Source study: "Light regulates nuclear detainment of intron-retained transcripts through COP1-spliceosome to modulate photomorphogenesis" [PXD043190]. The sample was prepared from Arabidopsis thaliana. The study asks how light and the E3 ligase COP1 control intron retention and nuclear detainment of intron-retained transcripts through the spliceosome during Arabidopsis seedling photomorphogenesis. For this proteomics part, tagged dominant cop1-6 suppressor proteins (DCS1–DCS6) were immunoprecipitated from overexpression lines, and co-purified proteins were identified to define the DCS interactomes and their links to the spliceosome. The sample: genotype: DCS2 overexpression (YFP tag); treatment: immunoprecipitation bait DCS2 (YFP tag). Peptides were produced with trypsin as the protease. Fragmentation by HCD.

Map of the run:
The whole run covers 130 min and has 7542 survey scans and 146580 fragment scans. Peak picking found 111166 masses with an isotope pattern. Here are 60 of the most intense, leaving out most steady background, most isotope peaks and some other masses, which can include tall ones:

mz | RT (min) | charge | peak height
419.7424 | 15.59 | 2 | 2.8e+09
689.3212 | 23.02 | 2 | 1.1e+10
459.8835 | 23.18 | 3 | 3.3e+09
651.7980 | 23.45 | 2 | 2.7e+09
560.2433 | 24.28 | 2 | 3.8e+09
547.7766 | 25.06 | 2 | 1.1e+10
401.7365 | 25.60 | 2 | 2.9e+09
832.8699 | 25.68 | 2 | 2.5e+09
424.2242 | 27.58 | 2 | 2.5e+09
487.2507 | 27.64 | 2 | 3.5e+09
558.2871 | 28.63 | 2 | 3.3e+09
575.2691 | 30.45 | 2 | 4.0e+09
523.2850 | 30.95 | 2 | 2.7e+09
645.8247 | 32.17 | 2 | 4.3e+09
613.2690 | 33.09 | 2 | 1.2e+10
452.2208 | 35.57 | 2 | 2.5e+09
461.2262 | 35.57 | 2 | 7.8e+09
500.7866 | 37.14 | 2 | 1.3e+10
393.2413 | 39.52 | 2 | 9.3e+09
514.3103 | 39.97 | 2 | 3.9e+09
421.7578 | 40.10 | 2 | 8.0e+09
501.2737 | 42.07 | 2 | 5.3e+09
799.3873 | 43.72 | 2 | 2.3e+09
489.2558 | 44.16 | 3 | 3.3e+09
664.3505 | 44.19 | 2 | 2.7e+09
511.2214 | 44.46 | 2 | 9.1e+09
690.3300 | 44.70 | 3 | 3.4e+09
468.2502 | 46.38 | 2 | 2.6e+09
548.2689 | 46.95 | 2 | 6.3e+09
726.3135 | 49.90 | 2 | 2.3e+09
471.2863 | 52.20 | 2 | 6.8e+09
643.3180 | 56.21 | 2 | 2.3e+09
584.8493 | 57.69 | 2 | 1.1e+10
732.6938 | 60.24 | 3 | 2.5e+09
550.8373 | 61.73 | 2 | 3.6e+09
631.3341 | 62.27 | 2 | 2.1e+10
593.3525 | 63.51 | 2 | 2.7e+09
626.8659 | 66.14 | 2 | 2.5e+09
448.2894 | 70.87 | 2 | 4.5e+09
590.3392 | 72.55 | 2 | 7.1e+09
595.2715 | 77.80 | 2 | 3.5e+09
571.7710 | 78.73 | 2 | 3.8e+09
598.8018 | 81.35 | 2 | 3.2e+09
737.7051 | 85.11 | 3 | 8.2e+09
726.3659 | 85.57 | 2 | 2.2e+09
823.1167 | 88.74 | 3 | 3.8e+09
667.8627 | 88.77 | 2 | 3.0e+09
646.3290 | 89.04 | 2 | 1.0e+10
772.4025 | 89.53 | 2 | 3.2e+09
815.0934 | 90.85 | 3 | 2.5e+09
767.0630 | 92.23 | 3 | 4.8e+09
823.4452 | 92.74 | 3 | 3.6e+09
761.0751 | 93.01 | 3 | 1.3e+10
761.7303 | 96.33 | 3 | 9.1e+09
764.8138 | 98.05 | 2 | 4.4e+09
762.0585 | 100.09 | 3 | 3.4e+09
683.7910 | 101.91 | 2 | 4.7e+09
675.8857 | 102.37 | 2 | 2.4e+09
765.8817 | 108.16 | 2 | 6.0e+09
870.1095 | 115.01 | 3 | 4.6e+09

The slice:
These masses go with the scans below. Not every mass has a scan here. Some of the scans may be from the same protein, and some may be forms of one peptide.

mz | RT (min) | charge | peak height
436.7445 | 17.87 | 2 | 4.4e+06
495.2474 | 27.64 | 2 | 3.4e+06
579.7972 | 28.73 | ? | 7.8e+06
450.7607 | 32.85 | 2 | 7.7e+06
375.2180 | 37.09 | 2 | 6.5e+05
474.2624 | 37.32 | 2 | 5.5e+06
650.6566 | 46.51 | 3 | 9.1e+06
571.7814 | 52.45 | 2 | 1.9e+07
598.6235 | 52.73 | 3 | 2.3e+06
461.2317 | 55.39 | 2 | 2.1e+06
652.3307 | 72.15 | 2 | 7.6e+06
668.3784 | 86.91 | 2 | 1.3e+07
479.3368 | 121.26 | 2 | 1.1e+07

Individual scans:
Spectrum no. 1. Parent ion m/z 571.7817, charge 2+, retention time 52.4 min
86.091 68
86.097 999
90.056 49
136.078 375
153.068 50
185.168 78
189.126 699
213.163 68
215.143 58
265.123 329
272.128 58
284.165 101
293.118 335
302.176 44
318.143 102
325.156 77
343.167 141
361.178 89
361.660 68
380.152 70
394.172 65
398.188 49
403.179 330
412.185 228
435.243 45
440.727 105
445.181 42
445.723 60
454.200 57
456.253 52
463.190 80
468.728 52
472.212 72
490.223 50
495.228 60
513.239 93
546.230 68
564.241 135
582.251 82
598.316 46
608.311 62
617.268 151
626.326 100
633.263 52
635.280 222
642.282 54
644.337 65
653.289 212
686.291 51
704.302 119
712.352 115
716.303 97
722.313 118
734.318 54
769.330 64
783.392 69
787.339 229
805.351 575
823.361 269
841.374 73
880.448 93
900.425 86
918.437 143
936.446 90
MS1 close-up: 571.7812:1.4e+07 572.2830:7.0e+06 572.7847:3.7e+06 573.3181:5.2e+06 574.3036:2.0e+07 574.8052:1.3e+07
Peaks accounted for: 86.097 = imm(L/I); 90.056 = y1; 136.078 = imm(Y); 185.168 = internal LV-CO; 189.126 = y2; 213.163 = internal LV; 215.143 = internal TL; 265.123 = a2; 284.165 = internal STL-H2O; 293.118 = b2; 302.176 = internal STL; 361.178 = internal STTA; 380.152 = b3; 463.190 = b4-H2O; 564.241 = b5-H2O; 582.251 = b5; 635.280 = b6-H2O; 653.289 = b6; 722.313 = b7-H2O; 823.361 = b8-H2O; 841.374 = b8; 936.446 = b9-H2O
Assignment: YESTTASTLVA - confident
Source protein: Small ribosomal subunit protein uS15z (RPS13A, P59223) (or a close relative)
Probably co-isolated: FDPANYPYR, 2+, precursor 571.77. Ions: 435.243 = y3; 712.352 = y5; 783.392 = y6; 880.448 = y7

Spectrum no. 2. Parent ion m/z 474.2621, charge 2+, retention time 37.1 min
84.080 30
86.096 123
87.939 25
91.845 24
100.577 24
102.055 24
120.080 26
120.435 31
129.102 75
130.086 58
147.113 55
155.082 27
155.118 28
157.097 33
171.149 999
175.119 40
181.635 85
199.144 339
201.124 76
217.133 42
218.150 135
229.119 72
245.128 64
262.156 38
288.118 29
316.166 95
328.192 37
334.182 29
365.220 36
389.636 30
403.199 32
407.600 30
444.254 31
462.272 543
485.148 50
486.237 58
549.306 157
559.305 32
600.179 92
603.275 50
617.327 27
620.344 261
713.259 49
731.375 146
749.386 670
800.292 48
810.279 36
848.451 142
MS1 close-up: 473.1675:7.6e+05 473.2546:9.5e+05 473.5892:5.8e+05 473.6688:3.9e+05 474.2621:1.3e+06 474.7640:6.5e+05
Peaks accounted for: 84.080 = imm(K-NH3); 102.055 = imm(E); 120.080 = imm(F); 129.102 = y1-H2O; 130.086 = y1-NH3; 147.113 = y1; 171.149 = a2; 199.144 = b2; 201.124 = y2-NH3; 217.133 = internal PF-CO; 218.150 = y2; 229.119 = internal VE; 245.128 = internal PF; 288.118 = internal EAS; 316.166 = internal PFA; 328.192 = b3; 365.220 = y3; 403.199 = internal ASPF; 462.272 = y4; 549.306 = y5; 620.344 = y6; 731.375 = y7-H2O; 749.386 = y7; 848.451 = y8
Assignment: VVEASPFAK - confident
Source protein: Protein RETICULATA, chloroplastic (RE, B9DFK5)

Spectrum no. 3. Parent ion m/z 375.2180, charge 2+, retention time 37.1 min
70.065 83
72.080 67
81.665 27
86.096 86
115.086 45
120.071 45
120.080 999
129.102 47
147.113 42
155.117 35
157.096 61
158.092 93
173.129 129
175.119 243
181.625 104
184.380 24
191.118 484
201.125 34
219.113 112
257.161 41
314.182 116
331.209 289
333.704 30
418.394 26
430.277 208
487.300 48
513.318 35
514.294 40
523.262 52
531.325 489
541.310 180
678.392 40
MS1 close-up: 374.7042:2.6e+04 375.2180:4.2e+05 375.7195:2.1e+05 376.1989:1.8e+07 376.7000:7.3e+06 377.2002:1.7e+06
Peaks accounted for: 72.080 = imm(V); 120.080 = imm(F); 129.102 = internal VG-CO; 157.096 = internal VG; 158.092 = y1-NH3; 173.129 = internal TV-CO; 175.119 = y1; 191.118 = a2; 201.125 = internal TV; 219.113 = b2; 257.161 = y2-NH3; 314.182 = y3-NH3; 331.209 = y3; 430.277 = y4; 513.318 = y5-H2O; 514.294 = y5-NH3; 531.325 = y5; 678.392 = y6
Assignment: AFTVGVR - confident
Source protein: Protein RETICULATA, chloroplastic (RE, B9DFK5) (or a close relative)

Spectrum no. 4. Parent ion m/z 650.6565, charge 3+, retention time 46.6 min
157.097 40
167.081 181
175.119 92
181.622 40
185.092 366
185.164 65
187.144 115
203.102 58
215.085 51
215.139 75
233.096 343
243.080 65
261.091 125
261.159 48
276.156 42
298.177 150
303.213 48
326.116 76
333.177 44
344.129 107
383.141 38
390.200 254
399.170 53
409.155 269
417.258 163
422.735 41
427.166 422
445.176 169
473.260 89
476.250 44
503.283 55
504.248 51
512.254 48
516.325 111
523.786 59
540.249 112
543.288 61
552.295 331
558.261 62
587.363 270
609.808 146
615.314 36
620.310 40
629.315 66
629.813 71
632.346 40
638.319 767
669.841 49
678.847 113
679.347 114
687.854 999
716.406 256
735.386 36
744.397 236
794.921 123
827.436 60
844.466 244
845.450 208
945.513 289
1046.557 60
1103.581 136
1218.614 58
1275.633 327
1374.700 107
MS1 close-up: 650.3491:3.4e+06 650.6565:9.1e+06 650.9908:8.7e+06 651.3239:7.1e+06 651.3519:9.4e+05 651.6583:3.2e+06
Peaks accounted for: 157.097 = internal VG; 175.119 = y1; 185.092 = internal TT-H2O; 187.144 = internal TI-CO; 203.102 = internal TT; 215.139 = internal TI; 233.096 = a2; 243.080 = b2-H2O; 261.091 = b2; 303.213 = y2; 344.129 = b3-H2O; 417.258 = y3; 422.735 = y7++; 445.176 = b4-H2O; 473.260 = y8++; 516.325 = y4; 523.786 = y9++; 543.288 = y10-H2O++; 552.295 = y10++; 558.261 = b5-H2O; 587.363 = y5; 609.808 = y11++; 629.315 = y12-H2O++; 629.813 = y12-H2O++ isotope; 638.319 = y12++; 678.847 = y13-H2O++; 679.347 = y13-NH3++; 687.854 = y13++; 716.406 = y6; 735.386 = y14-H2O++; 744.397 = y14++; 794.921 = y15++; 827.436 = y7-NH3; 844.466 = y7; 845.450 = y16++; 945.513 = y8; 1046.557 = y9; 1103.581 = y10; 1218.614 = y11; 1275.633 = y12; 1374.700 = y13
Assignment: EMTTIVGDGTTQEAVNKR - confident
Source protein: Chaperonin 60 subunit beta 2, chloroplastic (CPN60B2, Q9LJE4)

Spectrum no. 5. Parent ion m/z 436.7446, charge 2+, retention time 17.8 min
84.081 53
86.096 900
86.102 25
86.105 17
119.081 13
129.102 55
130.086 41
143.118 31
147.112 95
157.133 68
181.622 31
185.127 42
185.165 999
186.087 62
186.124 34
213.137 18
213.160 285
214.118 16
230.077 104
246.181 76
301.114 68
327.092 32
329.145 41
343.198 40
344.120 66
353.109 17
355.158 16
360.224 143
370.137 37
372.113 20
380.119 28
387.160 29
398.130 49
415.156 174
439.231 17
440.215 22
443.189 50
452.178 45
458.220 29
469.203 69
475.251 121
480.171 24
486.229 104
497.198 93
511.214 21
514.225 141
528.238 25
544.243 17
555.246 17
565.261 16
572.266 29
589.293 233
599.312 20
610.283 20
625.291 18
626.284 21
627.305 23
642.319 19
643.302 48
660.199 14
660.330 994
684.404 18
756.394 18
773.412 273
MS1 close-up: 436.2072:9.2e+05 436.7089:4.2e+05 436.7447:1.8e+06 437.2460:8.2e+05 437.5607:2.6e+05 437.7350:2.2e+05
Peaks accounted for: 84.081 = imm(K-NH3); 86.096 = imm(L/I); 129.102 = y1-H2O; 130.086 = y1-NH3; 147.112 = y1; 157.133 = internal LA-CO; 185.127 = internal LA; 185.165 = a2; 186.087 = internal AN; 186.124 = internal NV-CO; 213.160 = b2; 214.118 = internal NV; 230.077 = internal ND; 246.181 = y2; 301.114 = internal AND; 329.145 = internal DNV; 343.198 = y3-NH3; 344.120 = internal NDN; 360.224 = y3; 415.156 = internal ANDN; 443.189 = internal NDNV; 458.220 = y4-NH3; 475.251 = y4; 572.266 = y5-NH3; 589.293 = y5; 599.312 = a6; 610.283 = b6-NH3; 627.305 = b6; 642.319 = y6-H2O; 643.302 = y6-NH3; 660.330 = y6; 756.394 = y7-NH3; 773.412 = y7
Assignment: VLANDNVK - confident
Source protein: Chaperonin 60 subunit beta 2, chloroplastic (CPN60B2, Q9LJE4)

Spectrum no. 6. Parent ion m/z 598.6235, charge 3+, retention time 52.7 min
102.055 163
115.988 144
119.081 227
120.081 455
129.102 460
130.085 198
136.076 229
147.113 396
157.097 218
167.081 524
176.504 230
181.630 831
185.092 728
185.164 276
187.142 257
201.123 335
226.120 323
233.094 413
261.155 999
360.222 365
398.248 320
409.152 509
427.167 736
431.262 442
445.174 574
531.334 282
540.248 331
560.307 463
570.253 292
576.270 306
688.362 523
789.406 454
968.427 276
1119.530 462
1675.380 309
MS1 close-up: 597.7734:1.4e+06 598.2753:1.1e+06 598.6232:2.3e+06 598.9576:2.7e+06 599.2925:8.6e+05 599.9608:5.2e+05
Against scan 4, this peptide measures about 156.10 Da lighter. Moved by the same mass: that scan's y2 to 147.113 (y1 here), y3 to 261.155 (y2 here), y4 to 360.222 (y3 here), y5 to 431.262 (y4 here), y6 to 560.307 (y5 here).
Peaks accounted for: 102.055 = a1; 129.102 = y1-H2O; 130.085 = y1-NH3; 147.113 = y1; 157.097 = internal VG; 233.094 = a2; 261.155 = y2; 360.222 = y3; 431.262 = y4; 445.174 = b4-H2O; 560.307 = y5; 576.270 = b5; 688.362 = y6; 789.406 = y7; 1119.530 = y11
Assignment: EMTTIVGDGTTQEAVNK - confident
Source protein: Chaperonin 60 subunit beta 2, chloroplastic (CPN60B2, Q9LJE4)

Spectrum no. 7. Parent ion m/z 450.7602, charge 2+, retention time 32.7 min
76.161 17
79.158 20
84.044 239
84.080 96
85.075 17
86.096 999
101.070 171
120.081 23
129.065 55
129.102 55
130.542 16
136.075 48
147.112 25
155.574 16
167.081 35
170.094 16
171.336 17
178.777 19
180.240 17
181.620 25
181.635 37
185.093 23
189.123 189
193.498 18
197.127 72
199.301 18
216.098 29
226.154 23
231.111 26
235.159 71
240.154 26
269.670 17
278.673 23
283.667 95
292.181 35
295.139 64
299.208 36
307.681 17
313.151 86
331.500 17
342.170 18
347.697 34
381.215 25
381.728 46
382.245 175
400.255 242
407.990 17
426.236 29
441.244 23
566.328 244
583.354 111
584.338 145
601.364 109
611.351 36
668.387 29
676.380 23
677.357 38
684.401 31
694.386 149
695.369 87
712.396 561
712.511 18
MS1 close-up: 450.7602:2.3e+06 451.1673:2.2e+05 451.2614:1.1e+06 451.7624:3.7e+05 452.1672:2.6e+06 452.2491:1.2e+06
Peaks accounted for: 84.044 = imm(Q-NH3); 84.080 = imm(K-NH3); 86.096 = imm(L/I); 101.070 = imm(Q); 167.081 = internal PS-H2O; 185.093 = internal PS; 189.123 = y2; 216.098 = internal SQ; 240.154 = b5-H2O++; 283.667 = b6-H2O++; 295.139 = internal PSQ-H2O; 299.208 = b3; 313.151 = internal PSQ; 347.697 = b7-H2O++; 382.245 = b4-H2O; 400.255 = b4; 426.236 = internal PSQI; 566.328 = b6-H2O; 584.338 = b6; 684.401 = a7; 694.386 = b7-H2O; 695.369 = b7-NH3; 712.396 = b7
Assignment: KGLTPSQIG - fairly confident
Source protein: Small ribosomal subunit protein uS15z (RPS13A, P59223) (or a close relative)

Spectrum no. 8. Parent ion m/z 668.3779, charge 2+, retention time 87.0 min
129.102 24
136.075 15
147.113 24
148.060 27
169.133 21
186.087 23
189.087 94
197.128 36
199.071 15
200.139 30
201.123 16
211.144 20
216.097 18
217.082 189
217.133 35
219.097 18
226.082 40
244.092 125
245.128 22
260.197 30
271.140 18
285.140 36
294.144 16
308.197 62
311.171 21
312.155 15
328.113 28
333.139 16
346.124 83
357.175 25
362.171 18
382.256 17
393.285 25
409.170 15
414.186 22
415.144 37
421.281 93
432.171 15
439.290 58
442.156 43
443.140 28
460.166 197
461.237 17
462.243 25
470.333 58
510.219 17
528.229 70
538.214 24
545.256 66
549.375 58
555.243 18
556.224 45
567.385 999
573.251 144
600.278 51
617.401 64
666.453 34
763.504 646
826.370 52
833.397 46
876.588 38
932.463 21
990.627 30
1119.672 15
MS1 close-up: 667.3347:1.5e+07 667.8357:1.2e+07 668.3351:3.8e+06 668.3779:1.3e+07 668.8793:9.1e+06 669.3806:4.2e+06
Peaks accounted for: 129.102 = y1-H2O; 147.113 = y1; 169.133 = internal PV-CO; 189.087 = a2; 197.128 = internal PV; 199.071 = b2-H2O; 211.144 = internal IP; 216.097 = internal EN-CO; 217.082 = b2; 226.082 = internal EN-H2O; 244.092 = internal EN; 260.197 = y2; 308.197 = internal PPL; 328.113 = b3-H2O; 346.124 = b3; 357.175 = internal ENI; 382.256 = y7++; 421.281 = internal PPLI; 432.171 = a4; 442.156 = b4-H2O; 443.140 = b4-NH3; 460.166 = b4; 470.333 = y4; 545.256 = a5; 555.243 = b5-H2O; 556.224 = b5-NH3; 567.385 = y5; 573.251 = b5; 617.401 = internal PVPPLI; 666.453 = y6; 763.504 = y7; 876.588 = y8; 990.627 = y9; 1119.672 = y10
Assignment: SEENIPVPPLIK - confident
Source protein: Protein RETICULATA, chloroplastic (RE, B9DFK5)

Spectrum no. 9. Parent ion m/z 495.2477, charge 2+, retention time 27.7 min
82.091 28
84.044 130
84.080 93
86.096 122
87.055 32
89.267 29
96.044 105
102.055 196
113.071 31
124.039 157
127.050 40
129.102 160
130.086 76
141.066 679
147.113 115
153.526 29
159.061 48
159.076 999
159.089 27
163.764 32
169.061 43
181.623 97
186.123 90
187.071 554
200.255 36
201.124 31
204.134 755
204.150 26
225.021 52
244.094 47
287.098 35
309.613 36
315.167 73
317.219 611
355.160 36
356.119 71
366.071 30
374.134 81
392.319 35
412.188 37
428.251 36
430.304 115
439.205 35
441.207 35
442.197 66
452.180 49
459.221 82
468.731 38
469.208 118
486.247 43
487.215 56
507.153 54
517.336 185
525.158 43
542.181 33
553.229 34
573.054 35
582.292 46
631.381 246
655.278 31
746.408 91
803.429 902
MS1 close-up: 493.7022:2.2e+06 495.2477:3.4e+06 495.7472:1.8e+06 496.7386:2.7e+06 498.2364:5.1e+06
Peaks accounted for: 84.044 = imm(E-H2O); 84.080 = imm(K-NH3); 86.096 = imm(L/I); 87.055 = imm(N); 102.055 = imm(E); 129.102 = y1-H2O; 130.086 = y1-NH3; 147.113 = y1; 159.076 = a2; 169.061 = b2-H2O; 186.123 = y2-H2O; 187.071 = b2; 201.124 = internal SI; 204.134 = y2; 244.094 = b3; 287.098 = internal GDN; 315.167 = internal NSI; 317.219 = y3; 374.134 = internal GDNS; 428.251 = internal NSIL; 430.304 = y4; 486.247 = prec-H2O++; 517.336 = y5; 542.181 = b6-H2O; 631.381 = y6; 746.408 = y7; 803.429 = y8
Assignment: GEGDNSILGK - confident
Source protein: Protein RETICULATA, chloroplastic (RE, B9DFK5)

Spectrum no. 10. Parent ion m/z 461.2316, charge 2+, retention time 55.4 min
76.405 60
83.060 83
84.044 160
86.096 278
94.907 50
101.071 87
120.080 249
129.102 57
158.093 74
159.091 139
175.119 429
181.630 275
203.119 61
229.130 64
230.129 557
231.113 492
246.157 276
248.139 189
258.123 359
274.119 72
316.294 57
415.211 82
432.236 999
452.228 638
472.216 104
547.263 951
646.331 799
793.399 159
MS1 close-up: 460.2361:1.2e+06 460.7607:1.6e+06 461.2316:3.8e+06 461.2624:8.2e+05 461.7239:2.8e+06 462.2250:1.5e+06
Peaks accounted for: 84.044 = imm(Q-NH3); 101.071 = a1; 120.080 = imm(F); 158.093 = y1-NH3; 159.091 = imm(W); 175.119 = y1; 229.130 = y2-NH3; 246.157 = y2; 248.139 = a2; 258.123 = b2-H2O; 415.211 = y3-NH3; 432.236 = y3; 452.228 = prec-H2O++; 472.216 = b4-H2O; 547.263 = y4; 646.331 = y5; 793.399 = y6
Assignment: QFVDWAR - confident
Source protein: Protein RETICULATA, chloroplastic (RE, B9DFK5)

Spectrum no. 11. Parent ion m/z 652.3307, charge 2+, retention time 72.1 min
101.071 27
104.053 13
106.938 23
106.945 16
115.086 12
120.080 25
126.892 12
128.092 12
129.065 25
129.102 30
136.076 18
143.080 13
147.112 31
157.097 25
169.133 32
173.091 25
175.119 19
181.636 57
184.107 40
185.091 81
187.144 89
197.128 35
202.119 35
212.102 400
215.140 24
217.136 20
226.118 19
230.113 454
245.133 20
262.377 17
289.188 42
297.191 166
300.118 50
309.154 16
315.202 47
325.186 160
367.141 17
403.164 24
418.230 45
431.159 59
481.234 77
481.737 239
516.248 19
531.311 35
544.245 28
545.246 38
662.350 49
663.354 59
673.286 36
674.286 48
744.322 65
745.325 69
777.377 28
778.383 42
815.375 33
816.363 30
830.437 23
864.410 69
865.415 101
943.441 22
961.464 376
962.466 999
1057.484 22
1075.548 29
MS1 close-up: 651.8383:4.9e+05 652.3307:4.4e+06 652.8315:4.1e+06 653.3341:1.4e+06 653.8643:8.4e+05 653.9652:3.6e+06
Peaks accounted for: 101.071 = a2; 104.053 = imm(M); 129.065 = b2; 129.102 = y1-H2O; 147.112 = y1; 202.119 = a3; 212.102 = b3-H2O; 230.113 = b3; 289.188 = y3; 300.118 = internal PSD; 325.186 = b4-H2O; 418.230 = y4; 431.159 = internal PSDM; 481.234 = y9++; 531.311 = y5; 662.350 = y6; 673.286 = internal PSDMLE; 777.377 = y7; 864.410 = y8; 961.464 = y9
Assignment: GATLPSDMLEAAK - confident
Source protein: Protein RETICULATA, chloroplastic (RE, B9DFK5)

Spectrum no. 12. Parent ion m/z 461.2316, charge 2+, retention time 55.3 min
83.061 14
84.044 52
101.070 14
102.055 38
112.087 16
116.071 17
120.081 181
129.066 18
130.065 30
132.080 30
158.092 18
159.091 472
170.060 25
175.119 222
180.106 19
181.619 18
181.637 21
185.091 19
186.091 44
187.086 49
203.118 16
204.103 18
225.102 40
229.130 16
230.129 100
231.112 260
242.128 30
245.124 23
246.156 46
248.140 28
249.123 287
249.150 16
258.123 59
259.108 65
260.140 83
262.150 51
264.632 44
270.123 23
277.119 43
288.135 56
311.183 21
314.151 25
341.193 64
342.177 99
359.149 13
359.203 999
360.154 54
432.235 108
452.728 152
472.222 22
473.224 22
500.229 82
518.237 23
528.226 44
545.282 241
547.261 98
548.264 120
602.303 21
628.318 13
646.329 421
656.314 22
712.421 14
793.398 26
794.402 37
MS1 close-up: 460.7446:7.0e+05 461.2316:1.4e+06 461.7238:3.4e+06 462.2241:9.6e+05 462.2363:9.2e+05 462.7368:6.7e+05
Same precursor as scan 10 and at about the same time. The peaks in common include that scan's y1, y2, y3, y4, y5 and y6.
Peaks accounted for: 84.044 = imm(Q-NH3); 101.070 = a1; 112.087 = imm(R-NH3); 120.081 = imm(F); 158.092 = y1-NH3; 159.091 = imm(W); 175.119 = y1; 229.130 = y2-NH3; 246.156 = y2; 248.140 = a2; 258.123 = b2-H2O; 259.108 = b2-NH3; 432.235 = y3; 472.222 = b4-H2O; 547.261 = y4; 628.318 = y5-H2O; 646.329 = y5; 793.398 = y6
Assignment: QFVDWAR - confident
Source protein: Protein RETICULATA, chloroplastic (RE, B9DFK5)

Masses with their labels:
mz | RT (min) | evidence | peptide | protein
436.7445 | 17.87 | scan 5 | VLANDNVK | CPN60B2
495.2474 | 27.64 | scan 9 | GEGDNSILGK | RE
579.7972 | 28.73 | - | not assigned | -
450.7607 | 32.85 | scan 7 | KGLTPSQIG | RPS13A (or a close relative)
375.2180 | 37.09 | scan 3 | AFTVGVR | RE (or a close relative)
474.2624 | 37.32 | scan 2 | VVEASPFAK | RE
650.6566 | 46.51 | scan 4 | EMTTIVGDGTTQEAVNKR | CPN60B2
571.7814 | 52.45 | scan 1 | YESTTASTLVA | RPS13A (or a close relative)
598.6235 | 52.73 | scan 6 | EMTTIVGDGTTQEAVNK | CPN60B2
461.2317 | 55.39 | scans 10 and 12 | QFVDWAR | RE
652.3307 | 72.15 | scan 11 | GATLPSDMLEAAK | RE
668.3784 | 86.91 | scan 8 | SEENIPVPPLIK | RE
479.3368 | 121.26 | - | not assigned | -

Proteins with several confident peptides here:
- Scans 1 and 7: 2 peptides of Small ribosomal subunit protein uS15z (RPS13A, P59223). These scans cover residues 43-51 and 141-151 of its 151 residues. Each could also come from a close relative.
- Scans 2, 3, 8, 9, 10, 11 and 12: 6 peptides of Protein RETICULATA, chloroplastic (RE, B9DFK5). These scans cover residues 82-91, 162-174, 352-363, 389-397, 405-411 and 421-427 of its 432 residues. 1 of the peptides could also come from a close relative.
- Scans 4, 5 and 6: 3 peptides of Chaperonin 60 subunit beta 2, chloroplastic (CPN60B2, Q9LJE4). These scans cover residues 378-395 and 521-528 of its 596 residues.